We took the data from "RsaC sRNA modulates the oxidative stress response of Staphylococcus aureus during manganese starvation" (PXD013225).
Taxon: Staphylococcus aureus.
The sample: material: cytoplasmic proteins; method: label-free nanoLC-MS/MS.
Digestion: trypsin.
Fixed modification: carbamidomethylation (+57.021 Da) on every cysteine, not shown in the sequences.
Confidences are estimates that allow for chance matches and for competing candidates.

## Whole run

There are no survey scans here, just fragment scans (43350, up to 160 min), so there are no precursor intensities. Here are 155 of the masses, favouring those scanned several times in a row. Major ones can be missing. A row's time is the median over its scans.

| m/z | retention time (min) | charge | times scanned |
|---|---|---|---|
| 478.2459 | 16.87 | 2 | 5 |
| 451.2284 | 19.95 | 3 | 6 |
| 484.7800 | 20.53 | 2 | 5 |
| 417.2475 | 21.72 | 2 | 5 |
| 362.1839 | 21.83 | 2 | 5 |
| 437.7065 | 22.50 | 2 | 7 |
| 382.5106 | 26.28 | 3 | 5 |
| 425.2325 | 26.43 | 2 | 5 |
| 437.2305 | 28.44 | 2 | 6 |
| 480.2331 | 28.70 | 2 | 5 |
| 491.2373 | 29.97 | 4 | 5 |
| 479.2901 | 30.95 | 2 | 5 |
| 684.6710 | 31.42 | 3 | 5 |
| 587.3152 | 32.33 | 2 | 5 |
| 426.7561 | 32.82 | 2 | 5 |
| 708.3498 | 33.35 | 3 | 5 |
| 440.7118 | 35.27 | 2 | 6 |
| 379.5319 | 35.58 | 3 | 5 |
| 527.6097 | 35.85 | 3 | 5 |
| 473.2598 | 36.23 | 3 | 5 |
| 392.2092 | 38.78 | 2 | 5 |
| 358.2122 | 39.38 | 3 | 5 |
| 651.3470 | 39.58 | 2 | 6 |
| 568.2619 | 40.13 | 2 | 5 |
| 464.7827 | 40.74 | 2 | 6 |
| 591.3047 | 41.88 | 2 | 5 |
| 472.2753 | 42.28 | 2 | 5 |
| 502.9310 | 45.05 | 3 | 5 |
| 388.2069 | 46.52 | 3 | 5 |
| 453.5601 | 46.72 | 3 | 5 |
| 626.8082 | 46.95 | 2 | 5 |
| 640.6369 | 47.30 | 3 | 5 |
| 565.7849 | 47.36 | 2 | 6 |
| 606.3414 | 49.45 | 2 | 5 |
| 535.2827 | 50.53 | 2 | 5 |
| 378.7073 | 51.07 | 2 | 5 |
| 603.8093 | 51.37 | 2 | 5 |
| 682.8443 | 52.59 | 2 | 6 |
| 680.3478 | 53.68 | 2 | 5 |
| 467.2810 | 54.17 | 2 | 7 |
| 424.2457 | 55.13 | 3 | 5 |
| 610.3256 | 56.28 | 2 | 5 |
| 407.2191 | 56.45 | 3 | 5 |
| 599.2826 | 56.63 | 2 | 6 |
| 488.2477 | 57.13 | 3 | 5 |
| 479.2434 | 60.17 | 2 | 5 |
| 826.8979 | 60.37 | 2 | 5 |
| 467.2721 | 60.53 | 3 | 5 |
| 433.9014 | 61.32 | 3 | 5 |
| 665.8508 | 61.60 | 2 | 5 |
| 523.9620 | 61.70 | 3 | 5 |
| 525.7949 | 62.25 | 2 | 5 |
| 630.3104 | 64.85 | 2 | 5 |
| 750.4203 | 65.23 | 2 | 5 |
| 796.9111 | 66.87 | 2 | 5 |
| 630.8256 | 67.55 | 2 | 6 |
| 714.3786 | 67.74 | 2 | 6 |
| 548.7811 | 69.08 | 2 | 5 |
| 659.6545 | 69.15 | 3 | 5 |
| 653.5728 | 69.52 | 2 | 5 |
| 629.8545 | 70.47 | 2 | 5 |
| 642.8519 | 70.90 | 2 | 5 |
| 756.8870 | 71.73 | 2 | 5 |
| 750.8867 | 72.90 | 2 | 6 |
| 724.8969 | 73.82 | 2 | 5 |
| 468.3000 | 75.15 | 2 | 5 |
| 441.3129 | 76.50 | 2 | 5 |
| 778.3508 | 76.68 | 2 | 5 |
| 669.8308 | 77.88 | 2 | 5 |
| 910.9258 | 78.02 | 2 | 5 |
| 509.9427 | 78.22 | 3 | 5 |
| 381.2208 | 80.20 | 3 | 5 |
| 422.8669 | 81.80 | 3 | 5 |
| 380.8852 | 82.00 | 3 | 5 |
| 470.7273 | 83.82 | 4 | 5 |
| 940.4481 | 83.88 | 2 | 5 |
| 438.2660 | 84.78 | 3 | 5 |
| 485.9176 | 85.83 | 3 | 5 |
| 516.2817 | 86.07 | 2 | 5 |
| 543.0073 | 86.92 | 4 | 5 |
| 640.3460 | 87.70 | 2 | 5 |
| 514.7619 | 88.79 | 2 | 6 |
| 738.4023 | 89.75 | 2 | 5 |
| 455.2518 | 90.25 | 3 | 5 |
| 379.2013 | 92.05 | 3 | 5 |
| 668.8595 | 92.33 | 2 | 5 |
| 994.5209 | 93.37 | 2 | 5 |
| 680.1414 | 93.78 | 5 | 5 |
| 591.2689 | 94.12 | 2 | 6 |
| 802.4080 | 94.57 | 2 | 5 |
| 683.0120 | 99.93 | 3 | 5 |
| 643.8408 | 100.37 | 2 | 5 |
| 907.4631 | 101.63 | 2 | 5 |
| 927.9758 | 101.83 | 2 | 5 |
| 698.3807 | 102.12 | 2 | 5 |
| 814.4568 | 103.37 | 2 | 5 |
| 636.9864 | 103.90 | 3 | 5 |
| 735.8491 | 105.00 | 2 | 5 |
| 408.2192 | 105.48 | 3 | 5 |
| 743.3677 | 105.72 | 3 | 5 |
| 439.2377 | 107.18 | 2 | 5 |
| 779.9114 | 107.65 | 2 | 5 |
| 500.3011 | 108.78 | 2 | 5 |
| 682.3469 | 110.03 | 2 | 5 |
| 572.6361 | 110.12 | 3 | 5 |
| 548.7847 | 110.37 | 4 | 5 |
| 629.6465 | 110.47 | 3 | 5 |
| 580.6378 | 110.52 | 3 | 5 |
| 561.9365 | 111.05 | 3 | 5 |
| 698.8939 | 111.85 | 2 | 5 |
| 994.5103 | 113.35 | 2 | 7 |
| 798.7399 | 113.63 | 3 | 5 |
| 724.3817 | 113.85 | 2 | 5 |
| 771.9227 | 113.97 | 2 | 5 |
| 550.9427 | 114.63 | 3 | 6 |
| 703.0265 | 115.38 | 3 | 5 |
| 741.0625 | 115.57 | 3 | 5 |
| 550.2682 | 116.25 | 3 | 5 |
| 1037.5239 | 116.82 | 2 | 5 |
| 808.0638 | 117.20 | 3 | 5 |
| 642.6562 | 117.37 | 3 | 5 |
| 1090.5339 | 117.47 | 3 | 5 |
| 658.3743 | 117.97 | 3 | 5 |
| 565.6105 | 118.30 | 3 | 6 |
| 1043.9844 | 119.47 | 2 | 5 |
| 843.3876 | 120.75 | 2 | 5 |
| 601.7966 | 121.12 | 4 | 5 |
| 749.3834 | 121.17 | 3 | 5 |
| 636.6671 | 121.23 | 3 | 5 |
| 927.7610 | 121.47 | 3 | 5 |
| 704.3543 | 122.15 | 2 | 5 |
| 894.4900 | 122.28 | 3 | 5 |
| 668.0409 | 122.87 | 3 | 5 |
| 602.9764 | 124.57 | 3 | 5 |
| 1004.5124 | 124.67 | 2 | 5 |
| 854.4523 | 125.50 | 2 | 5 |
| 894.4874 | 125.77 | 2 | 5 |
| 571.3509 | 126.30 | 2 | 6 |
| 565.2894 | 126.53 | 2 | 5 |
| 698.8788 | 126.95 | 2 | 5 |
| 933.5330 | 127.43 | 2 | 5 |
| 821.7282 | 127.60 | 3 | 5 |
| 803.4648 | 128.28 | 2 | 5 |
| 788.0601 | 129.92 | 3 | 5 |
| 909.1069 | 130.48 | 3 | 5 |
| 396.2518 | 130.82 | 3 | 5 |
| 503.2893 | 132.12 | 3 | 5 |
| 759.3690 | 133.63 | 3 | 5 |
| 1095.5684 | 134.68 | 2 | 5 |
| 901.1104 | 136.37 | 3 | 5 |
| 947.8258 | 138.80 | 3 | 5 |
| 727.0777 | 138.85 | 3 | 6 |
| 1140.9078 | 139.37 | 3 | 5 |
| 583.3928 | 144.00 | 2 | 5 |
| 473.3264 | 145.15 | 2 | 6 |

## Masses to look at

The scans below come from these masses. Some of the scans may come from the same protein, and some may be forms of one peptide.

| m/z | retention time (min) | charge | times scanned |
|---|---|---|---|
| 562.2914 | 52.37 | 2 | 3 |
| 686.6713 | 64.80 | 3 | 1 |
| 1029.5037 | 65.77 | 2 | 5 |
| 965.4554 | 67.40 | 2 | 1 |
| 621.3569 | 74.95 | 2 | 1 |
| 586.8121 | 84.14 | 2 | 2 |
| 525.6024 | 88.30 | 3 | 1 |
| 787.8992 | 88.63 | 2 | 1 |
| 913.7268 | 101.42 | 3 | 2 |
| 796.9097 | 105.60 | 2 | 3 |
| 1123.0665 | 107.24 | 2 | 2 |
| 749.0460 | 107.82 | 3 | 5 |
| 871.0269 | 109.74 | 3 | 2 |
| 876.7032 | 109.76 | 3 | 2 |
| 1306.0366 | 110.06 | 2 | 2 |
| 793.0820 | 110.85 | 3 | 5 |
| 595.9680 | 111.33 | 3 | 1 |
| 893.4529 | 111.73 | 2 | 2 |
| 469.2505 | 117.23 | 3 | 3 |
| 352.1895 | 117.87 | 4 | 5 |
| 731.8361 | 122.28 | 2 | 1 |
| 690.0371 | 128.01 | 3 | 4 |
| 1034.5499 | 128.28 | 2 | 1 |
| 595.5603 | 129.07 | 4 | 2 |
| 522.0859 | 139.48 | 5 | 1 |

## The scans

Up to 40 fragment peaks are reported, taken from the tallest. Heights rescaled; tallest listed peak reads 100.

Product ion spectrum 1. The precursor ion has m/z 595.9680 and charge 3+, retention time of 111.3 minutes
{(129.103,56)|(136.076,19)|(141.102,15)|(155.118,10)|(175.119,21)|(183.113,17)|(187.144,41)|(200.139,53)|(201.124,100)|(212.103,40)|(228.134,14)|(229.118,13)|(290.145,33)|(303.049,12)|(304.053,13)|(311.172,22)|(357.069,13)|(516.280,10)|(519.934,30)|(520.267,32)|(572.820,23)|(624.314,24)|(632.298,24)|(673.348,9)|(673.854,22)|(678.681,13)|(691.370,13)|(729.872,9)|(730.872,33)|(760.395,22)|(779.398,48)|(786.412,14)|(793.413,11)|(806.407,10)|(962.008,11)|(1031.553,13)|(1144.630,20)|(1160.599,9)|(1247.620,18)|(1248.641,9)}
Assigned peaks:
- y1 +R, 175.12
- y2 +D, 290.15
- y5 +NLD, 632.30
- y6 +K, 760.40
- y9 +SAL, 1031.55
- y9 2+, 516.28
- y10 +E, 1160.60
- y11 +S, 1247.62
- y11 2+, 624.31
- y12 2+ +V, 673.85
- y13 2+ +N, 730.87
- y14 2+ +P, 779.40
- y14 3+, 519.93
- b2 +DI, 229.12
- b13 2+, 691.37
- b15 2+ +DD, 806.41
- a2, 201.12
- int NL-CO, 200.14
- int PN, 212.10
- int NL, 228.13
- int PNV, 311.17
- y14 3+ iso1, 520.27
Best hit: DIPNVSESALKNLDDR
Assignment confidence: 0.90
Protein: DNA-directed RNA polymerase subunit beta (rpoB, Q932F8)

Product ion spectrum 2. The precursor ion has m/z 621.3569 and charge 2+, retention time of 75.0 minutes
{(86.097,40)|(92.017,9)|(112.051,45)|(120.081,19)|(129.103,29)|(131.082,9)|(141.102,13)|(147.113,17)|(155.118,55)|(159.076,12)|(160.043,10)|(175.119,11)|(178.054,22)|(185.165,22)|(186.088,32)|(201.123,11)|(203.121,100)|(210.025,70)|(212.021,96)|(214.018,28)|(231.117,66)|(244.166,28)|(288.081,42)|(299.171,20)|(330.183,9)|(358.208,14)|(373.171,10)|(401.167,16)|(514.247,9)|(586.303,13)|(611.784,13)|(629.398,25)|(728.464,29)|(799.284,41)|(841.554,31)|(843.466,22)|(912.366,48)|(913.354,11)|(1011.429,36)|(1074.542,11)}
Assigned peaks:
- y1 +K, 147.11
- y2 +P, 244.17
- y6, 629.40
- y7 +V, 728.46
- y8 +L, 841.55
- b3 +DGD, 288.08
- b4 +I, 401.17
- b5 +L, 514.25
- y1-H2O, 129.10
- a4, 373.17
- immonium L/I, 86.10
Best hit: DGDILVGKVTPK
Assignment confidence: 0.99
Protein: DNA-directed RNA polymerase subunit beta (rpoB, Q932F8)

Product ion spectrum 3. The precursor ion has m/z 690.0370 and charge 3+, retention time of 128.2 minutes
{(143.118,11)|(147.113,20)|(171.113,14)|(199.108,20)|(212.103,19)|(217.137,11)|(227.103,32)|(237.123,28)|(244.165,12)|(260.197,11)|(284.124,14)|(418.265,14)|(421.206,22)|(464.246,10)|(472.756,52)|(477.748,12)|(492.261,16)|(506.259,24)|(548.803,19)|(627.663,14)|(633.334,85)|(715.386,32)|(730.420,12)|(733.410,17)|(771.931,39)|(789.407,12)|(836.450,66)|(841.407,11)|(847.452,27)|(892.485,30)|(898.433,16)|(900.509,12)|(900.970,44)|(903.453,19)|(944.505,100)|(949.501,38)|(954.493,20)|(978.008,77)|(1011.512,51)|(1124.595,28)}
Assigned peaks:
- y1 +K, 147.11
- y2 +L, 260.20
- y4 +SA, 418.27
- y7 +VSE, 733.41
- y8 +N, 847.45
- y9 +P, 944.51
- y9 2+, 472.76
- y13 2+, 715.39
- y14 2+ +I, 771.93
- y15 2+ +E, 836.45
- y16 2+ +E, 900.97
- y17 2+ +P, 949.50
- y17 3+, 633.33
- y18 2+ +G, 978.01
- b2 +LG, 171.11
- b9, 1011.51
- b9 2+, 506.26
- b10 +I, 1124.60
- y9-NH3 2+, 464.25
- a2, 143.12
- int PE-CO, 199.11
- int PN, 212.10
- int PE, 227.10
- int GPE, 284.12
Best hit: LGPEEITRDIPNVSESALK
Assignment confidence: 0.99
Protein: DNA-directed RNA polymerase subunit beta (rpoB, Q932F8)

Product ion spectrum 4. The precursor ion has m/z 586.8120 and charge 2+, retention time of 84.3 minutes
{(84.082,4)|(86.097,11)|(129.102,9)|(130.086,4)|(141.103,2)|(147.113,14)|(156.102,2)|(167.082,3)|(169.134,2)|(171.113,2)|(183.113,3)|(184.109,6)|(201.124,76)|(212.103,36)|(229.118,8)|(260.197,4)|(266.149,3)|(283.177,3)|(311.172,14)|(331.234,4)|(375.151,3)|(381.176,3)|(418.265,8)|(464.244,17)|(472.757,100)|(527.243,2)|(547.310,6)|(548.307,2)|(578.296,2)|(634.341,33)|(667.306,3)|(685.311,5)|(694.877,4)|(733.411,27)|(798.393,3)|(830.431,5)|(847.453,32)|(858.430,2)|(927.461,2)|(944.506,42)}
Relative to scan 1, the neutral mass is about 613.27 Da lighter. Shared peaks include scan 1's b2. Shifted by that mass, divided by the ion's charge: scan 1's y11 to 634.34 (y6 here), y14 2+ to 472.76 (y9 2+ here).
Assigned peaks:
- y1 +K, 147.11
- y2 +L, 260.20
- y3 +A, 331.23
- y4 +S, 418.27
- y5 +E, 547.31
- y6 +S, 634.34
- y7 +V, 733.41
- y8 +N, 847.45
- y9 +P, 944.51
- y9 2+, 472.76
- b2 +DI, 229.12
- y1-H2O, 129.10
- y1-NH3, 130.09
- y8-NH3, 830.43
- y9-NH3 2+, 464.24
- a2, 201.12
- precursor-NH3 2+, 578.30
- int PN-CO, 184.11
- int PN, 212.10
- int PNV, 311.17
- int SESA, 375.15
- int PNVSE, 527.24
- immonium K-NH3, 84.08
- immonium L/I, 86.10
Best hit: DIPNVSESALK
Assignment confidence: 0.99
Protein: DNA-directed RNA polymerase subunit beta (rpoB, Q932F8)

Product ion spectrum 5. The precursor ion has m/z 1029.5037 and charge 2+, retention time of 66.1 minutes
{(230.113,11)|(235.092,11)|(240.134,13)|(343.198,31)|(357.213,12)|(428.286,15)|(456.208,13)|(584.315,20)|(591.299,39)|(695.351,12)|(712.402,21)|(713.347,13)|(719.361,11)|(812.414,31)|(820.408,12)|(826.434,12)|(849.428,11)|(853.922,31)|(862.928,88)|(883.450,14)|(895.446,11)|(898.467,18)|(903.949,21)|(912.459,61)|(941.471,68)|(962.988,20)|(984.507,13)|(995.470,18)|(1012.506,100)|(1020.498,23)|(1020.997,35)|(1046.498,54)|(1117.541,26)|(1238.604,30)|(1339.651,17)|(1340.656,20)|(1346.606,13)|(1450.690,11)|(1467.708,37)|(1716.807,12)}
Assigned peaks:
- y2 +TD, 235.09
- y5 +KEV, 591.30
- y6 +Q, 719.36
- y7 +T, 820.41
- y9 +PE, 1046.50
- y10 +A, 1117.54
- y12 +ND, 1346.61
- b3 +KVD, 343.20
- b6 +LQQ, 712.40
- b7 +N, 826.43
- b8 +D, 941.47
- b9 +A, 1012.51
- b11 +PE, 1238.60
- b12 +T, 1339.65
- b13 +Q, 1467.71
- b15 2+ +KE, 862.93
- b16 2+ +V, 912.46
- b17 2+ +T, 962.99
- b9-NH3, 995.47
- b13-NH3, 1450.69
- b15-H2O 2+, 853.92
- b16-NH3 2+, 903.95
- a9, 984.51
- precursor-H2O 2+, 1020.50
- precursor-NH3 2+, 1021.00
- int TQ, 230.11
- int KEV, 357.21
- int PETQ, 456.21
- int PETQKE, 713.35
- b12 iso1, 1340.66
Best hit: KVDLQQNDAPETQKEVTD
Assignment confidence: 0.99
Protein: DNA-directed RNA polymerase subunit beta (rpoB, Q932F8)

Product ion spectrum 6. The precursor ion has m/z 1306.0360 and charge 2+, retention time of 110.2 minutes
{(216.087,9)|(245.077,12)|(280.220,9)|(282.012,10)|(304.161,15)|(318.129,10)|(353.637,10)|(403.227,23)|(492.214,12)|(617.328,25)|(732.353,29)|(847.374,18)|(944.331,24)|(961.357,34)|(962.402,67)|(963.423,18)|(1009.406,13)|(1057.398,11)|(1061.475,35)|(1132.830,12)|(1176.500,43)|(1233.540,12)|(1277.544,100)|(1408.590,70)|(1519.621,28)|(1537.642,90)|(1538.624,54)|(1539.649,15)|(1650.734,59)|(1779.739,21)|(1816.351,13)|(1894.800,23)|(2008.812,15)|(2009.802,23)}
Assigned peaks:
- y2 +ER, 304.16
- y3 +V, 403.23
- y5 +DV, 617.33
- y6 +D, 732.35
- y7 +D, 847.37
- y8 +D, 962.40
- y9 +V, 1061.48
- y10 +D, 1176.50
- y11 +T, 1277.54
- y12 +M, 1408.59
- y13 +E, 1537.64
- y14 +I, 1650.73
- y15 +E, 1779.74
- y17 +DN, 2008.81
- b8, 961.36
- y13-H2O, 1519.62
- b8-NH3, 944.33
- b9-NH3, 1057.40
- int DE, 245.08
- y17 iso1, 2009.80
Best hit: VMDEQDNEIEMTDVDDDDVVER
Assignment confidence: 0.99
Protein: DNA-directed RNA polymerase subunit beta (rpoB, Q932F8)

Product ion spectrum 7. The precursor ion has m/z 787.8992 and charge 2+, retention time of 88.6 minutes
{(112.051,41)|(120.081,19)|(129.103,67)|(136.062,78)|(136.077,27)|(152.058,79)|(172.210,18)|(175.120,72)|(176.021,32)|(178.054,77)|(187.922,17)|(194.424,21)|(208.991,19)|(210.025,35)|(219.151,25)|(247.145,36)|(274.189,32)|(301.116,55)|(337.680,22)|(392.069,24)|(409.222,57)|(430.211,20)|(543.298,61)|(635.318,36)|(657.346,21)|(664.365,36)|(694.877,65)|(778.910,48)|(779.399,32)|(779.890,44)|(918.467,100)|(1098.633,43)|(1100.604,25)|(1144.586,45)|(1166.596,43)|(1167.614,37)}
Assigned peaks:
- y1 +R, 175.12
- y3 +SF, 409.22
- y5 +PE, 635.32
- y8 +PSV, 918.47
- y12 2+, 694.88
- b3 +GEN, 301.12
- y10-NH3, 1144.59
- immonium F, 120.08
Best hit: GENISRPSVPESFR
Assignment confidence: 0.90
Protein: DNA-directed RNA polymerase subunit beta (rpoB, Q932F8)

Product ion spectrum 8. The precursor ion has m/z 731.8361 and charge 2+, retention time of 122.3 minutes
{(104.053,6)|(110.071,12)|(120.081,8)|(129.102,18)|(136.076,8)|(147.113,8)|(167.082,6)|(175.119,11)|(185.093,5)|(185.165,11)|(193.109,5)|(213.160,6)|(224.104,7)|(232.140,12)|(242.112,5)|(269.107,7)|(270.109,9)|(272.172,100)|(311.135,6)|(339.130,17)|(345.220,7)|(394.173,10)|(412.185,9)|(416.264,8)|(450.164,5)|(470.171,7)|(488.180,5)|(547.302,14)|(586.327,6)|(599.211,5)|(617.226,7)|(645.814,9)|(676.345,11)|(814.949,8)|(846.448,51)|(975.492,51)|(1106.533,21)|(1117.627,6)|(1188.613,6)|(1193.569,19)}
Assigned peaks:
- y1 +R, 175.12
- y2 +G, 232.14
- y3 +L, 345.22
- y4 +A, 416.26
- y5 +M, 547.30
- y6 +E, 676.35
- y8 +LG, 846.45
- y9 +E, 975.49
- y10 +M, 1106.53
- y11 +S, 1193.57
- y12 2+ +P, 645.81
- b3 +DGP, 270.11
- b5 +SM, 488.18
- b6 +E, 617.23
- b4-H2O, 339.13
- b5-H2O, 470.17
- b6-H2O, 599.21
- a3, 242.11
- int PS-H2O, 167.08
- int PS, 185.09
- immonium M, 104.05
Best hit: DGPSMELGEMALGR
Assignment confidence: 0.99
Protein: DNA-directed RNA polymerase subunit beta (rpoB, Q932F8)

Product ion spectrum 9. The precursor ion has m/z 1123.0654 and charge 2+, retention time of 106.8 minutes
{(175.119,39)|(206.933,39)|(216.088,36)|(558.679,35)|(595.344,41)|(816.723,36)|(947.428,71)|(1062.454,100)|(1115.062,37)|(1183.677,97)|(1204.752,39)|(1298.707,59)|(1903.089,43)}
Assigned peaks:
- y1 +R, 175.12
- y11, 1183.68
- y12 +D, 1298.71
- b8, 947.43
- b9 +D, 1062.45
Best hit: VFNREEGDDTLSPGVNQLVR
Assignment confidence: 0.60
Protein: DNA-directed RNA polymerase subunit beta (rpoB, Q932F8), if the peptide is right

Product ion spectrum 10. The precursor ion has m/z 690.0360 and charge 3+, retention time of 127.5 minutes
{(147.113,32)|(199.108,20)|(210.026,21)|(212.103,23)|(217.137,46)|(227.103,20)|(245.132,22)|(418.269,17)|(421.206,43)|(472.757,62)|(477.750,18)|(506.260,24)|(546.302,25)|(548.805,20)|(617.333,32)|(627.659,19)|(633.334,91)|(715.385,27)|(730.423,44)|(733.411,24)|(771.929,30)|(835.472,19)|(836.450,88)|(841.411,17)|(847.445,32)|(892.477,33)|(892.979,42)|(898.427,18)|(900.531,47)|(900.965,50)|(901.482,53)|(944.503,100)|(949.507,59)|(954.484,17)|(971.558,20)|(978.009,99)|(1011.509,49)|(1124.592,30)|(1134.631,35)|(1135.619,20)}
Same precursor as scan 3. The peaks in common include scan 3's y9 2+, y13 2+, y14 2+, y15 2+, y16 2+, y17 2+, y17 3+ and y18 2+.
Assigned peaks:
- y1 +K, 147.11
- y4 +SAL, 418.27
- y7 +VSE, 733.41
- y8 +N, 847.45
- y9 +P, 944.50
- y9 2+, 472.76
- y13 2+, 715.39
- y14 2+ +I, 771.93
- y15 2+ +E, 836.45
- y16 2+ +E, 900.97
- y17 2+ +P, 949.51
- y17 3+, 633.33
- y18 2+ +G, 978.01
- b9, 1011.51
- b9 2+, 506.26
- b10 +I, 1124.59
- int PE-CO, 199.11
- int PN, 212.10
- int PE, 227.10
Best hit: LGPEEITRDIPNVSESALK
Assignment confidence: 0.99
Protein: DNA-directed RNA polymerase subunit beta (rpoB, Q932F8)

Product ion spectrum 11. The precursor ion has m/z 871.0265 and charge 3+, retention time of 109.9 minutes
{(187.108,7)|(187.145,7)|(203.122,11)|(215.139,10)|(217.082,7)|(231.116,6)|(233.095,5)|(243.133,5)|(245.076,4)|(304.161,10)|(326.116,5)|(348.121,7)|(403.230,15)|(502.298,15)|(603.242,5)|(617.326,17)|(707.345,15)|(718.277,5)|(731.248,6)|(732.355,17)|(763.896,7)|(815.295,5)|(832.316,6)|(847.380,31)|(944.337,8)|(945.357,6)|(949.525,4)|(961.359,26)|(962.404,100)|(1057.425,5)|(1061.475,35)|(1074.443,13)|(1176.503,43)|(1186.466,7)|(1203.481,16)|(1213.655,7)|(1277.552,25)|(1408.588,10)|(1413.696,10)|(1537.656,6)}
Same neutral mass as scan 6, in a different charge state and at about the same time. The peaks in common include that scan's y5, y6, y7, y8, y9, y10, y11 and y12.
Assigned peaks:
- y2 +ER, 304.16
- y3 +V, 403.23
- y4 +V, 502.30
- y5 +D, 617.33
- y6 +D, 732.36
- y7 +D, 847.38
- y8 +D, 962.40
- y9 +V, 1061.48
- y10 +D, 1176.50
- y11 +T, 1277.55
- y12 +M, 1408.59
- b2 +VM, 231.12
- b5 +DEQ, 603.24
- b6 +D, 718.28
- b7 +N, 832.32
- b8 +E, 961.36
- b9 +I, 1074.44
- b10 +E, 1203.48
- b7-NH3, 815.30
- b8-NH3, 944.34
- b9-NH3, 1057.43
- b10-NH3, 1186.47
- a2, 203.12
- int EI-CO, 215.14
- int TD, 217.08
- int MT, 233.10
- int EI, 243.13
- int DE, 245.08
- int MTD, 348.12
Best hit: VMDEQDNEIEMTDVDDDDVVER
Assignment confidence: 0.99
Protein: DNA-directed RNA polymerase subunit beta (rpoB, Q932F8)

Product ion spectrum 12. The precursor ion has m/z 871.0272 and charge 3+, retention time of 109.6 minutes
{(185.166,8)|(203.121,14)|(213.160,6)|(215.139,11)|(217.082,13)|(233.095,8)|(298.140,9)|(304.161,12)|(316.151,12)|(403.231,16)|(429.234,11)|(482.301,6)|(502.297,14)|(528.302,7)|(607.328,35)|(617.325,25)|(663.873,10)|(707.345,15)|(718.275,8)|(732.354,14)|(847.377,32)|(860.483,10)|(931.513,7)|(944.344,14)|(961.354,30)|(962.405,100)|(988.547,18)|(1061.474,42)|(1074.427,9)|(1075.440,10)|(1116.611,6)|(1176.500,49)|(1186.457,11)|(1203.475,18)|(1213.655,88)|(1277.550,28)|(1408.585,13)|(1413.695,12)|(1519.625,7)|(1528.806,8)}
The same precursor as scan 11 and at about the same time. The peaks in common include that scan's y5, y6, y7, y8, y9, y10, y11 and y12.
Assigned peaks:
- y2 +ER, 304.16
- y3 +V, 403.23
- y4 +V, 502.30
- y5 +D, 617.33
- y6 +D, 732.35
- y7 +D, 847.38
- y8 +D, 962.41
- y9 +V, 1061.47
- y10 +D, 1176.50
- y11 +T, 1277.55
- y12 +M, 1408.59
- b6, 718.28
- b8 +NE, 961.35
- b9 +I, 1074.43
- b10 +E, 1203.48
- y13-H2O, 1519.63
- b10-NH3, 1186.46
- a2, 203.12
- int TD, 217.08
- int MT, 233.10
- int TDV-H2O, 298.14
- int TDV, 316.15
Best hit: VMDEQDNEIEMTDVDDDDVVER
Assignment confidence: 0.99
Protein: DNA-directed RNA polymerase subunit beta (rpoB, Q932F8)

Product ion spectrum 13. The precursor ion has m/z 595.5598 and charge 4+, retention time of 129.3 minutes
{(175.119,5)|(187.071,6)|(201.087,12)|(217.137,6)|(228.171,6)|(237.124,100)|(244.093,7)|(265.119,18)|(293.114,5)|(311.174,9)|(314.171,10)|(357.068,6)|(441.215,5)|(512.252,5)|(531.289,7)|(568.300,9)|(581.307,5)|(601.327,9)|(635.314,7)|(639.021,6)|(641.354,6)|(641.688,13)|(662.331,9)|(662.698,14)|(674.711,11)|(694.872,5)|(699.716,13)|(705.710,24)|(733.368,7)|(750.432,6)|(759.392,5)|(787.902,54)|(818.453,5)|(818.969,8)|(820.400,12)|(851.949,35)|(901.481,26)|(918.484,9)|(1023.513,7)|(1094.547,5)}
Compared with scan 7, the neutral mass is about 804.43 Da heavier. The peaks in common include that scan's y1, y5, y8 and y12 2+.
Assigned peaks:
- y1 +R, 175.12
- y5, 635.31
- y8 +PSV, 918.48
- y10 2+ +SR, 581.31
- y12 2+ +NI, 694.87
- y13 2+ +E, 759.39
- y14 2+ +G, 787.90
- y15 2+ +K, 851.95
- y15 3+, 568.30
- y16 2+ +V, 901.48
- y16 3+, 601.33
- y17 3+ +I, 639.02
- y18 3+ +A, 662.70
- y19 3+ +E, 705.71
- b2 +TY, 265.12
- b20-NH3 2+, 1094.55
- a2, 237.12
- int GE, 187.07
- int EA, 201.09
- int VK, 228.17
- int EN, 244.09
- int YE, 293.11
- int EAI, 314.17
Best hit: TYEAIVKGENISRPSVPESFR
Assignment confidence: 0.90
Protein: DNA-directed RNA polymerase subunit beta (rpoB, Q932F8)

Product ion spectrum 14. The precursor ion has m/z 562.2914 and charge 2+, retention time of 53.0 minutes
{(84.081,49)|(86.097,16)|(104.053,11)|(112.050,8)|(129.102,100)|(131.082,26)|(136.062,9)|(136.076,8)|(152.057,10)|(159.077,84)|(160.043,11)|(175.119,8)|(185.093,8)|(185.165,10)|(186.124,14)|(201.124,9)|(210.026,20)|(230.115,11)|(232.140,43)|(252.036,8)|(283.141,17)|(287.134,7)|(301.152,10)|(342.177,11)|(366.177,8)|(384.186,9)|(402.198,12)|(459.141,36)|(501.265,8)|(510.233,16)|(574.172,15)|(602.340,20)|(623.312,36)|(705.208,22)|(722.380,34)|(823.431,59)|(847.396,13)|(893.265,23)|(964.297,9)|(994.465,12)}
Assigned peaks:
- y1 +R, 175.12
- y2 +G, 232.14
- y4 +YD, 510.23
- y5 +L, 623.31
- y6 +V, 722.38
- y7 +T, 823.43
- b3 +DGK, 301.15
- b4 +T, 402.20
- b5 +V, 501.27
- b3-H2O, 283.14
- b4-H2O, 384.19
- immonium K-NH3, 84.08
- immonium L/I, 86.10
- immonium Y, 136.08
Best hit: DGKTVLYDGR
Assignment confidence: 0.99
Protein: DNA-directed RNA polymerase subunit beta (rpoB, Q932F8)

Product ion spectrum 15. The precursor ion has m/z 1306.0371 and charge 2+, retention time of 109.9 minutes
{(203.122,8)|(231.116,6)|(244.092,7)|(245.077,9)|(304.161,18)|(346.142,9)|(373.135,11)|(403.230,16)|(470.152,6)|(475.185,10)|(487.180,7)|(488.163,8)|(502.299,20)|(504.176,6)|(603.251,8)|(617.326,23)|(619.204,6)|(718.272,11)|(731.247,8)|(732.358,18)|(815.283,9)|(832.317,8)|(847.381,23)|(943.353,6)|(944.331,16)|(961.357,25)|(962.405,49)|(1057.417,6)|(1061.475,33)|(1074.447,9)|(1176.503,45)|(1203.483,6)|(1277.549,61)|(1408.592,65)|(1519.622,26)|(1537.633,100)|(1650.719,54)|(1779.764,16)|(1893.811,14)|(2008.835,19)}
Same neutral mass as scan 12, in a different charge state and at about the same time. Shared peaks include that scan's y5, y6, y7, y8, y9, y10, y11 and y12.
Assigned peaks:
- y2 +ER, 304.16
- y3 +V, 403.23
- y4 +V, 502.30
- y5 +D, 617.33
- y6 +D, 732.36
- y7 +D, 847.38
- y8 +D, 962.41
- y9 +V, 1061.48
- y10 +D, 1176.50
- y11 +T, 1277.55
- y12 +M, 1408.59
- y13 +E, 1537.63
- y14 +I, 1650.72
- y15 +E, 1779.76
- y16 +N, 1893.81
- y17 +D, 2008.84
- b2 +VM, 231.12
- b3 +D, 346.14
- b4 +E, 475.19
- b5 +Q, 603.25
- b6 +D, 718.27
- b7 +N, 832.32
- b8 +E, 961.36
- b9 +I, 1074.45
- b10 +E, 1203.48
- y13-H2O, 1519.62
- b7-NH3, 815.28
- b8-H2O, 943.35
- b8-NH3, 944.33
- b9-NH3, 1057.42
- a2, 203.12
- int QD, 244.09
- int DE, 245.08
- int DEQ, 373.14
- int EQDN, 487.18
- int DEQD, 488.16
- int MDEQ, 504.18
Best hit: VMDEQDNEIEMTDVDDDDVVER
Assignment confidence: 0.99
Protein: DNA-directed RNA polymerase subunit beta (rpoB, Q932F8)

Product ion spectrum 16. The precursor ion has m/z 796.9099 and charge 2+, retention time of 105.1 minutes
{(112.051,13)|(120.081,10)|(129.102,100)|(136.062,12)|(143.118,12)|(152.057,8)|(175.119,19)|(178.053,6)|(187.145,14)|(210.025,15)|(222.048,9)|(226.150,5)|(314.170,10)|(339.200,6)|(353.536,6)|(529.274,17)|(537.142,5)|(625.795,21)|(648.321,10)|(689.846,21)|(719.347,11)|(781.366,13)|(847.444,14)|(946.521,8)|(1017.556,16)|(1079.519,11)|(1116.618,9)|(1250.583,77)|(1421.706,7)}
Assigned peaks: none made
Best hit: no reliable match

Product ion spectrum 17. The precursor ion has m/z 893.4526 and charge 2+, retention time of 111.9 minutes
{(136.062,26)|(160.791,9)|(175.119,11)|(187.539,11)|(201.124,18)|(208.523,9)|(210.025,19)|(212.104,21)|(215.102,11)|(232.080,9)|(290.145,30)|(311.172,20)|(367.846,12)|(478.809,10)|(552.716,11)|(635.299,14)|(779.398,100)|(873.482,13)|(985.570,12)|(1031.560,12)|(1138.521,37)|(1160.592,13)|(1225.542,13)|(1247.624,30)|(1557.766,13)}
The same neutral mass as scan 1, at another charge. The peaks in common include that scan's y1, y2, y9, y10, y11 and y14 2+.
Assigned peaks:
- y1 +R, 175.12
- y2 +D, 290.15
- y7, 873.48
- y9 +SA, 1031.56
- y10 +E, 1160.59
- y11 +S, 1247.62
- y14 2+ +PNV, 779.40
- a2, 201.12
- int PN, 212.10
- int PNV, 311.17
Best hit: DIPNVSESALKNLDDR
Assignment confidence: 0.90
Protein: DNA-directed RNA polymerase subunit beta (rpoB, Q932F8)

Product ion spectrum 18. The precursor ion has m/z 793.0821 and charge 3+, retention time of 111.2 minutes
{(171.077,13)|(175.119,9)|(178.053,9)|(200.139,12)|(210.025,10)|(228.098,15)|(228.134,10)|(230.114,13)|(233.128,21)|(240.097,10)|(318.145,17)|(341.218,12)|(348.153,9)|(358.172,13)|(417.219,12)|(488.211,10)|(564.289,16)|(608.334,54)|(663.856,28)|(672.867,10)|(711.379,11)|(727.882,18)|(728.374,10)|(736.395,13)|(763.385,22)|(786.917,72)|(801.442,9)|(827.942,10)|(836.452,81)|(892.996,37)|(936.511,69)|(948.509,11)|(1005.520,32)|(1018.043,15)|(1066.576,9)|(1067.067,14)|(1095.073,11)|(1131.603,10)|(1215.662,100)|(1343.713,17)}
Assigned peaks:
- y1 +R, 175.12
- y4 +GGQ, 417.22
- y5 +F, 564.29
- y7 +AQ, 763.39
- y9 +GK, 948.51
- y10 +G, 1005.52
- y12 +PL, 1215.66
- y12 2+, 608.33
- y13 +Q, 1343.71
- y14 2+ +Q, 736.40
- y15 2+ +T, 786.92
- y16 2+ +V, 836.45
- y17 2+ +L, 893.00
- y18 2+ +S, 936.51
- y19 2+ +Y, 1018.04
- y20 2+ +P, 1066.58
- y20 3+, 711.38
- y21 2+ +G, 1095.07
- y13-NH3 2+, 663.86
- y14-NH3 2+, 727.88
- y16-NH3 2+, 827.94
- b2-H2O, 171.08
- b3-H2O, 228.10
- b5-H2O, 488.21
- int KA, 200.14
- int LGG, 228.13
- int TQ, 230.11
- int GPY, 318.15
- int PYS, 348.15
- int TQQ, 358.17
Best hit: STGPYSLVTQQPLGGKAQFGGQR
Assignment confidence: 0.99
Protein: DNA-directed RNA polymerase subunit beta (rpoB, Q932F8)

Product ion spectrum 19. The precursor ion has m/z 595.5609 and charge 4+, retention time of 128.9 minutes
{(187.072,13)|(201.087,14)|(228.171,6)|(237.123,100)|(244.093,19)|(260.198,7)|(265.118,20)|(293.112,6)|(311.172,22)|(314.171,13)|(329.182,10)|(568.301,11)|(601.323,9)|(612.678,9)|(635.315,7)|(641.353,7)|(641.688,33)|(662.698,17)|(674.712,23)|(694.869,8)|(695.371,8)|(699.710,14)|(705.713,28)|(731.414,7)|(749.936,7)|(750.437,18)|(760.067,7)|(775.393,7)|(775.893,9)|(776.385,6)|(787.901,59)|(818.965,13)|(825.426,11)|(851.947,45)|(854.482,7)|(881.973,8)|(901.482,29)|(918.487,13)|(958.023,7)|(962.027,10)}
The same precursor as scan 13 and at about the same time. Recurring here: scan 13's y12 2+, y14 2+, y15 2+, y15 3+, y16 2+, y16 3+, y18 3+ and y19 3+.
Assigned peaks:
- y5, 635.32
- y12 2+, 694.87
- y14 2+ +GE, 787.90
- y15 2+ +K, 851.95
- y15 3+, 568.30
- y16 2+ +V, 901.48
- y16 3+, 601.32
- y17 2+ +I, 958.02
- y18 3+ +A, 662.70
- y19 3+ +E, 705.71
- y20 3+ +Y, 760.07
- b2 +TY, 265.12
- a2, 237.12
- int GE, 187.07
- int EA, 201.09
- int VK, 228.17
- int EN, 244.09
- int YE, 293.11
- int EAI, 314.17
- y12 2+ iso1, 695.37
Best hit: TYEAIVKGENISRPSVPESFR
Assignment confidence: 0.90
Protein: DNA-directed RNA polymerase subunit beta (rpoB, Q932F8)

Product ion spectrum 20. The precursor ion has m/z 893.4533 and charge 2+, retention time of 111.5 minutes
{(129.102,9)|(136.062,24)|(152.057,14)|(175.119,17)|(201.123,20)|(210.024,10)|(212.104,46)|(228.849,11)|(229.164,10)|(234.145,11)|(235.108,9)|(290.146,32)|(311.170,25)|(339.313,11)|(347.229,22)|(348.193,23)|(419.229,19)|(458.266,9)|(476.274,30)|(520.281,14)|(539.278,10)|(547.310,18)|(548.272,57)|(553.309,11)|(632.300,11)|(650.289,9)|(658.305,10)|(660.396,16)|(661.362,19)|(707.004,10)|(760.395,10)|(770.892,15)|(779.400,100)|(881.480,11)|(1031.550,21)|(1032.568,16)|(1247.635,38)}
Same precursor as scan 17 and at about the same time. Shared peaks include that scan's y1, y2, y9, y11 and y14 2+.
Assigned peaks:
- y1 +R, 175.12
- y2 +D, 290.15
- y5 +NLD, 632.30
- y6 +K, 760.40
- y9 +SAL, 1031.55
- y11 +SE, 1247.64
- y14 2+ +PNV, 779.40
- b5, 539.28
- y14-NH3 2+, 770.89
- a2, 201.12
- int PNV, 311.17
Best hit: DIPNVSESALKNLDDR
Assignment confidence: 0.90
Protein: DNA-directed RNA polymerase subunit beta (rpoB, Q932F8)

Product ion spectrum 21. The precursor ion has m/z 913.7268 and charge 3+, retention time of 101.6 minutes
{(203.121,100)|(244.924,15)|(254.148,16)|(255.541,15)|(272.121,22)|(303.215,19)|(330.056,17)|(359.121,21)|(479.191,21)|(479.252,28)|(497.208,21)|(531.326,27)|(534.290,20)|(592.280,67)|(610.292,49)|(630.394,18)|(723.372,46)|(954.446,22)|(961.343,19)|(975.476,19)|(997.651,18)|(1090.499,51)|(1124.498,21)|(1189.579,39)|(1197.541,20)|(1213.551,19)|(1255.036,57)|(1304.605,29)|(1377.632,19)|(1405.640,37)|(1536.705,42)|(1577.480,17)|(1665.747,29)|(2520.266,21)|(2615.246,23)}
Against scan 12, this peptide measures about 128.10 Da heavier. The peaks in common include scan 12's b8. Shifted by that mass: that scan's y3 to 531.33 (y4 here), y4 to 630.39 (y5 here), y7 to 975.48 (y8 here), y8 to 1090.50 (y9 here), y9 to 1189.58 (y10 here).
Assigned peaks:
- y2 +RK, 303.22
- y4 +VE, 531.33
- y5 +V, 630.39
- y8 +DDD, 975.48
- y9 +D, 1090.50
- y10 +V, 1189.58
- y11 +D, 1304.61
- y12 +T, 1405.64
- y13 +M, 1536.71
- y14 +E, 1665.75
- y16 2+ +EI, 954.45
- y21 2+, 1255.04
- b8, 961.34
- y19-NH3 2+, 1124.50
- a2, 203.12
- int DNE, 359.12
Best hit: VMDEQDNEIEMTDVDDDDVVERK
Assignment confidence: 0.99
Protein: DNA-directed RNA polymerase subunit beta (rpoB, Q932F8)

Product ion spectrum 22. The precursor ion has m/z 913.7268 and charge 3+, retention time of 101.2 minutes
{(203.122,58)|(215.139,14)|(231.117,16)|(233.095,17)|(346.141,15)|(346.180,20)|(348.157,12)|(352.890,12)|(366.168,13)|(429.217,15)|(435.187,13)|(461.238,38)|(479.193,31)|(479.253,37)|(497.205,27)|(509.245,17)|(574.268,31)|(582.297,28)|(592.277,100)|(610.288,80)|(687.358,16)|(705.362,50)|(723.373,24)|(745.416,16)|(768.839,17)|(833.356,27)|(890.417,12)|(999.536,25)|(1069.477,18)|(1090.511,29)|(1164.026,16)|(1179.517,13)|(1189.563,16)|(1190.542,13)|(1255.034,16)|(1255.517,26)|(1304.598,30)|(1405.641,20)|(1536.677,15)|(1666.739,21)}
Same precursor as scan 21 and at about the same time. Recurring here: scan 21's y9, y10, y11, y12, y13 and y21 2+.
Assigned peaks:
- y6, 745.42
- y9 +DDD, 1090.51
- y10 +V, 1189.56
- y11 +D, 1304.60
- y12 +T, 1405.64
- y13 +M, 1536.68
- y13 2+, 768.84
- y14 2+ +E, 833.36
- y21 2+, 1255.03
- b2 +VM, 231.12
- b3 +D, 346.14
- a2, 203.12
Best hit: VMDEQDNEIEMTDVDDDDVVERK
Assignment confidence: 0.90
Protein: DNA-directed RNA polymerase subunit beta (rpoB, Q932F8)

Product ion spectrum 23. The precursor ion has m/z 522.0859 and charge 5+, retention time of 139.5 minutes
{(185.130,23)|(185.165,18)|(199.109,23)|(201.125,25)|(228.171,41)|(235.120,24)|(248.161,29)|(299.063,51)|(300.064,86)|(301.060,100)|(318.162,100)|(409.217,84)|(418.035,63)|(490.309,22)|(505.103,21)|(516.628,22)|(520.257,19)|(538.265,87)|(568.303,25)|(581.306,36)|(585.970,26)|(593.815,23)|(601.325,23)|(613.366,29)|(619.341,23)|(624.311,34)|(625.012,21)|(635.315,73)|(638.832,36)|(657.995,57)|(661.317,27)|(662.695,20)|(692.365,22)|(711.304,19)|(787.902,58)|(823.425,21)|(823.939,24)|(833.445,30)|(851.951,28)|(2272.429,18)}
Against scan 19, this peptide measures about 227.18 Da heavier. Recurring here: that scan's y5, y14 2+, y15 2+, y15 3+, y16 3+ and y18 3+.
Assigned peaks:
- y3 +SFR, 409.22
- y4 +E, 538.27
- y5 +P, 635.32
- y5 2+, 318.16
- y10 2+, 581.31
- y14 2+, 787.90
- y15 2+ +K, 851.95
- y15 3+, 568.30
- y16 3+ +V, 601.33
- y18 3+ +AI, 662.70
- b2 +VK, 228.17
- b6, 692.37
- b17 3+, 625.01
- y4-H2O, 520.26
- int AI, 185.13
- int IS, 201.13
Best hit: VKTYEAIVKGENISRPSVPESFR
Assignment confidence: 0.99
Protein: DNA-directed RNA polymerase subunit beta (rpoB, Q932F8)

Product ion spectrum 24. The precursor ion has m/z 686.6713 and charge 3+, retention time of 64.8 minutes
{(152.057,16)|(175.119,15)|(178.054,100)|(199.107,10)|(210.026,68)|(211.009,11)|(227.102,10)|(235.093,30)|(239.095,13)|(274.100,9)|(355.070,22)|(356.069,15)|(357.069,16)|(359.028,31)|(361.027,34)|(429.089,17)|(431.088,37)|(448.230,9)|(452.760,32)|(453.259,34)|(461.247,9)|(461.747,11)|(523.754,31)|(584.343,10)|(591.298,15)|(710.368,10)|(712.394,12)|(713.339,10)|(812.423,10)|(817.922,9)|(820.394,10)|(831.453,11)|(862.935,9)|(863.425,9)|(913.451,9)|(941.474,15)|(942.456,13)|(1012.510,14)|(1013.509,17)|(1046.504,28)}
The same neutral mass as scan 5, at another charge. Recurring here: that scan's b6, b8, b9, b15 2+, y2, y5 and y9.
Assigned peaks:
- y2 +TD, 235.09
- y5 +KEV, 591.30
- y9, 1046.50
- y9 2+, 523.75
- b5, 584.34
- b6 +Q, 712.39
- b8 +ND, 941.47
- b9 +A, 1012.51
- b15 2+, 862.94
- b9 iso1, 1013.51
Best hit: KVDLQQNDAPETQKEVTD
Assignment confidence: 0.90
Protein: DNA-directed RNA polymerase subunit beta (rpoB, Q932F8)

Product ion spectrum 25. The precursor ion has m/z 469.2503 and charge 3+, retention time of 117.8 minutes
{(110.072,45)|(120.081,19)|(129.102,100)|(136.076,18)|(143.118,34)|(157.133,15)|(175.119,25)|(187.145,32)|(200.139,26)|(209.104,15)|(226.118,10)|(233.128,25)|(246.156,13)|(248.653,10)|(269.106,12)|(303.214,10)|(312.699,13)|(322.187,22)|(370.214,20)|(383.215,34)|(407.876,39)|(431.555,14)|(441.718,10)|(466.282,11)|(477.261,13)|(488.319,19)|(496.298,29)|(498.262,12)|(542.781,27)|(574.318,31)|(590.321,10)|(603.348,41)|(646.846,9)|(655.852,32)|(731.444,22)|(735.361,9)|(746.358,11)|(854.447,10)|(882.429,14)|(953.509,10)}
Assigned peaks:
- y1 +R, 175.12
- y2 +A, 246.16
- y3 +H, 383.22
- y4 +L, 496.30
- y4 2+, 248.65
- y5 2+ +K, 312.70
- y6 2+ +D, 370.21
- y7 +D, 854.45
- y8 +V, 953.51
- y8 2+, 477.26
- y9 2+ +M, 542.78
- y10 3+ +H, 407.88
- y11 3+ +A, 431.56
- b3 +LAH, 322.19
- a2, 157.13
- immonium H, 110.07
Best hit: LAHMVDDKLHAR
Assignment confidence: 0.99
Protein: DNA-directed RNA polymerase subunit beta (rpoB, Q932F8)

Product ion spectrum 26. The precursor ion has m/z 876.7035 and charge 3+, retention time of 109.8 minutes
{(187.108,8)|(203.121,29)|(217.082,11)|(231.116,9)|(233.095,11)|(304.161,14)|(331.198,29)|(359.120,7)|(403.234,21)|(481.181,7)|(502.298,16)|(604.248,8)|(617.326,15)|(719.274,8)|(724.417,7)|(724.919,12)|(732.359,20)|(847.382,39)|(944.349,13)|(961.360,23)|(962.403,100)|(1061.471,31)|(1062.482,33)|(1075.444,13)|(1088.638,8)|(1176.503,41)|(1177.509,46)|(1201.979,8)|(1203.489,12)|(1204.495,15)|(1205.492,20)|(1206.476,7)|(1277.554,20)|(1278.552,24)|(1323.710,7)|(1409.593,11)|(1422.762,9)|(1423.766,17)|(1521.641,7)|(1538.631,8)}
Assigned peaks:
- y2 +ER, 304.16
- y3 +V, 403.23
- y4 +V, 502.30
- y5 +D, 617.33
- y6 +D, 732.36
- y7 +D, 847.38
- y8 +D, 962.40
- y9 +V, 1061.47
- y10 +D, 1176.50
- y11 +T, 1277.55
- b2 +VM, 231.12
- b8, 961.36
- b10 +IE, 1203.49
- a2, 203.12
- int TD, 217.08
- int DNE, 359.12
- y9 iso1, 1062.48
- y10 iso1, 1177.51
- b10 iso1, 1204.50
- b10 iso2, 1205.49
- y11 iso1, 1278.55
Best hit: VMDEQDNEIEM(ox)TDVDDDDVVER picked at isotope +1
Assignment confidence: 0.90
Protein: DNA-directed RNA polymerase subunit beta (rpoB, Q932F8)

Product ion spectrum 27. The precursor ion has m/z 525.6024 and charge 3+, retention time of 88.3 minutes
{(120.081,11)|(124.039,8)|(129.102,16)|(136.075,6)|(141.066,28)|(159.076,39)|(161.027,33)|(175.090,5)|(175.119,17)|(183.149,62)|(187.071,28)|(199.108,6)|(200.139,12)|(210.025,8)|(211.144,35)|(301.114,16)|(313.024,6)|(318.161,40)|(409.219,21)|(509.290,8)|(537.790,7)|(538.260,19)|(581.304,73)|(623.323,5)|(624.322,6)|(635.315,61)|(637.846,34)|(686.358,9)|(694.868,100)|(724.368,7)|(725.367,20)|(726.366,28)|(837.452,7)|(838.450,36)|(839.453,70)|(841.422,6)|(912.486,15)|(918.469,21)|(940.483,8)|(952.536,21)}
Same neutral mass as scan 7, in a different charge state and at about the same time. Shared peaks include scan 7's b3, y1, y3, y5, y8 and y12 2+.
Assigned peaks:
- y1 +R, 175.12
- y3 +SF, 409.22
- y4 +E, 538.26
- y5 +P, 635.32
- y5 2+, 318.16
- y8 +PSV, 918.47
- y9 2+ +R, 537.79
- y10 2+ +S, 581.30
- y11 2+ +I, 637.85
- y12 2+ +N, 694.87
- b2 +GE, 187.07
- b3 +N, 301.11
- b8, 841.42
- b9 +V, 940.48
- y12-NH3 2+, 686.36
- a2, 159.08
- a9, 912.49
- immonium F, 120.08
Best hit: GENISRPSVPESFR
Assignment confidence: 0.99
Protein: DNA-directed RNA polymerase subunit beta (rpoB, Q932F8)

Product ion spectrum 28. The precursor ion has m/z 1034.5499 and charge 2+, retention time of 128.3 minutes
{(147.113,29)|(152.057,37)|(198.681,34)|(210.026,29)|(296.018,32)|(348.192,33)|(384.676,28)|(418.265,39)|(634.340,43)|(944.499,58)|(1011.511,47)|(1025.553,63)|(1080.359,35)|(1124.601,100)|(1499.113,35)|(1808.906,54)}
The same neutral mass as scan 10, in a different charge state. The peaks in common include that scan's b9, b10, y1, y4 and y9.
Assigned peaks:
- y1 +K, 147.11
- y4 +SAL, 418.27
- y6 +SE, 634.34
- y9 +PNV, 944.50
- b9, 1011.51
- b10 +I, 1124.60
- b17, 1808.91
- precursor-H2O 2+, 1025.55
Best hit: LGPEEITRDIPNVSESALK
Assignment confidence: 0.90
Protein: DNA-directed RNA polymerase subunit beta (rpoB, Q932F8)

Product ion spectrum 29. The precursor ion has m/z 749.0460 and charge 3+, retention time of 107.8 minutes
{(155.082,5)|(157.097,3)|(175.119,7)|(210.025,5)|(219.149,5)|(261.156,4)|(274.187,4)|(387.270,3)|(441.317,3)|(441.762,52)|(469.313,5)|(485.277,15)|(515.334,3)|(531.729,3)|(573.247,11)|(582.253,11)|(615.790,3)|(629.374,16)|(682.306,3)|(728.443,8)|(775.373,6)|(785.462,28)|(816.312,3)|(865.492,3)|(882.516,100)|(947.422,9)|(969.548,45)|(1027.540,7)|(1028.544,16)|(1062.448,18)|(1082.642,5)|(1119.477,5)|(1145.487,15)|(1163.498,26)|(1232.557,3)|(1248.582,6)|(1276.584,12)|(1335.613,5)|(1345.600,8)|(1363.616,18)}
Assigned peaks:
- y1 +R, 175.12
- y2 +V, 274.19
- y3 +L, 387.27
- y4 +Q, 515.33
- y5 +N, 629.37
- y6 +V, 728.44
- y7 +G, 785.46
- y8 +P, 882.52
- y8 2+, 441.76
- y9 +S, 969.55
- y9 2+, 485.28
- y10 +L, 1082.64
- b6, 775.37
- b8 +GD, 947.42
- b9 +D, 1062.45
- b9 2+, 531.73
- b10 +T, 1163.50
- b10 2+, 582.25
- b11 +L, 1276.58
- b12 +S, 1363.62
- b12 2+, 682.31
- y8-NH3, 865.49
- b10-H2O, 1145.49
- b10-H2O 2+, 573.25
- b12-H2O, 1345.60
- a2, 219.15
- a11, 1248.58
- a12, 1335.61
- int PG, 155.08
- int GV, 157.10
Best hit: VFNREEGDDTLSPGVNQLVR
Assignment confidence: 0.99
Protein: DNA-directed RNA polymerase subunit beta (rpoB, Q932F8)

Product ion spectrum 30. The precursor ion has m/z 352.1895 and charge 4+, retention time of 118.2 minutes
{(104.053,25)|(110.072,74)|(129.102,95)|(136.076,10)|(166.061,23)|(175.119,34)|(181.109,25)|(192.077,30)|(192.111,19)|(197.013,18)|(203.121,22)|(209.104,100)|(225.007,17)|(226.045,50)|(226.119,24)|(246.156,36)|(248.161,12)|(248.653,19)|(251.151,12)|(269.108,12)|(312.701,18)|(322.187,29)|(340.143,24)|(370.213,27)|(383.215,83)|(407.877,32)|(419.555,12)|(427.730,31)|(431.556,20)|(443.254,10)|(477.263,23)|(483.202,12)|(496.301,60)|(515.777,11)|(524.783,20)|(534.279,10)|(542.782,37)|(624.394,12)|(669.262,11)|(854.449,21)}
The same neutral mass as scan 25, in a different charge state and at about the same time. Recurring here: scan 25's y4 2+, y5 2+, y6 2+, y7, y8 2+, y9 2+, y10 3+ and y11 3+.
Assigned peaks:
- y1 +R, 175.12
- y2 +A, 246.16
- y3 +H, 383.22
- y3 2+, 192.11
- y4 +L, 496.30
- y4 2+, 248.65
- y5 +K, 624.39
- y5 2+, 312.70
- y6 2+ +D, 370.21
- y7 +D, 854.45
- y7 2+, 427.73
- y8 2+ +V, 477.26
- y9 2+ +M, 542.78
- y10 3+ +H, 407.88
- y11 3+ +A, 431.56
- b3 +LAH, 322.19
- int AH-CO, 181.11
- int AH, 209.10
- int LH, 251.15
- int HM, 269.11
- int AHM, 340.14
- int HMVD, 483.20
- immonium M, 104.05
- immonium H, 110.07
Best hit: LAHMVDDKLHAR
Assignment confidence: 0.99
Protein: DNA-directed RNA polymerase subunit beta (rpoB, Q932F8)

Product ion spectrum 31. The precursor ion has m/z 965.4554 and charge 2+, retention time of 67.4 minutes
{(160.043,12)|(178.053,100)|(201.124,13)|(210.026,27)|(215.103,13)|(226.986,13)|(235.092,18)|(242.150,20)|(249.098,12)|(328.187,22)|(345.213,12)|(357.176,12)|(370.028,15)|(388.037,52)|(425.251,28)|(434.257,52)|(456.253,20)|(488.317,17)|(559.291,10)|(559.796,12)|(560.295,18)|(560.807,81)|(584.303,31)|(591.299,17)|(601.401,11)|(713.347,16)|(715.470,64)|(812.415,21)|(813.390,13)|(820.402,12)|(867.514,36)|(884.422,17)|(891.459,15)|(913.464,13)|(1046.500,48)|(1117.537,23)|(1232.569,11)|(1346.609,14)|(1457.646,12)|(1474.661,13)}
Against scan 24, this peptide measures about 128.10 Da lighter. Recurring here: scan 24's y2, y5 and y9. Moved by the same mass: that scan's b6 to 584.30 (b5 here), b9 to 884.42 (b8 here).
Assigned peaks:
- y2 +TD, 235.09
- y5 +KEV, 591.30
- y7 +TQ, 820.40
- y9 +PE, 1046.50
- y10 +A, 1117.54
- y11 +D, 1232.57
- y12 +N, 1346.61
- y13 +Q, 1474.66
- b2 +VD, 215.10
- b3 +L, 328.19
- b5 +QQ, 584.30
- b8 +NDA, 884.42
- y13-NH3, 1457.65
- int DLQ, 357.18
- int PETQKE, 713.35
Best hit: VDLQQNDAPETQKEVTD
Assignment confidence: 0.99
Protein: DNA-directed RNA polymerase subunit beta (rpoB, Q932F8)

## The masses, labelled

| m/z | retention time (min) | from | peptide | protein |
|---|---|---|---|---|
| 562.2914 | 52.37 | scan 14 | DGKTVLYDGR | rpoB |
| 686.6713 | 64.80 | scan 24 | KVDLQQNDAPETQKEVTD | rpoB |
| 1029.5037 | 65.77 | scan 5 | KVDLQQNDAPETQKEVTD | rpoB |
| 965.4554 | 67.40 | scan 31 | VDLQQNDAPETQKEVTD | rpoB |
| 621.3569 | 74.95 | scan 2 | DGDILVGKVTPK | rpoB |
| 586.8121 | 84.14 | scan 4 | DIPNVSESALK | rpoB |
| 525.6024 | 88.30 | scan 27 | GENISRPSVPESFR | rpoB |
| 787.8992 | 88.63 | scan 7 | GENISRPSVPESFR | rpoB |
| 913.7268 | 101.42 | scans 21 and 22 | VMDEQDNEIEMTDVDDDDVVERK | rpoB |
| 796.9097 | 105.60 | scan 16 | unassigned | - |
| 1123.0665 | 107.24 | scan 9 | VFNREEGDDTLSPGVNQLVR (uncertain) | rpoB, if the peptide is right |
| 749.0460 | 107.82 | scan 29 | VFNREEGDDTLSPGVNQLVR | rpoB |
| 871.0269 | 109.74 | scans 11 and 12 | VMDEQDNEIEMTDVDDDDVVER | rpoB |
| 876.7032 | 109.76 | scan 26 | VMDEQDNEIEM(ox)TDVDDDDVVER picked at isotope +1 | rpoB |
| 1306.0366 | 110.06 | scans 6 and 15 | VMDEQDNEIEMTDVDDDDVVER | rpoB |
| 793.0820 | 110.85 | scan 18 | STGPYSLVTQQPLGGKAQFGGQR | rpoB |
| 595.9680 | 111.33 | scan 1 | DIPNVSESALKNLDDR | rpoB |
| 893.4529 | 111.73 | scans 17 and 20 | DIPNVSESALKNLDDR | rpoB |
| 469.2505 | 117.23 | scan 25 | LAHMVDDKLHAR | rpoB |
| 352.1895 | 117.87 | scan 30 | LAHMVDDKLHAR | rpoB |
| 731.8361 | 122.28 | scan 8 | DGPSMELGEMALGR | rpoB |
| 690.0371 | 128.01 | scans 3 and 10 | LGPEEITRDIPNVSESALK | rpoB |
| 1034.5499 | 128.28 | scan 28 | LGPEEITRDIPNVSESALK | rpoB |
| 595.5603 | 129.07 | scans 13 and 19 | TYEAIVKGENISRPSVPESFR | rpoB |
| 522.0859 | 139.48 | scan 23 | VKTYEAIVKGENISRPSVPESFR | rpoB |

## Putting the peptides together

- Scans 1, 2, 3, 4, 5, 6, 7, 8, 10, 11, 12, 13, 14, 15, 17, 18, 19, 20, 21, 22, 23, 24, 25, 26, 27, 28, 29, 30 and 31: 16 peptides of DNA-directed RNA polymerase subunit beta (rpoB, Q932F8). These scans cover residues 743-756, 803-826, 837-848, 891-910, 1012-1021, 1040-1074, 1107-1129 and 1144-1183 of its 1183 residues. Scan 9 may belong here too.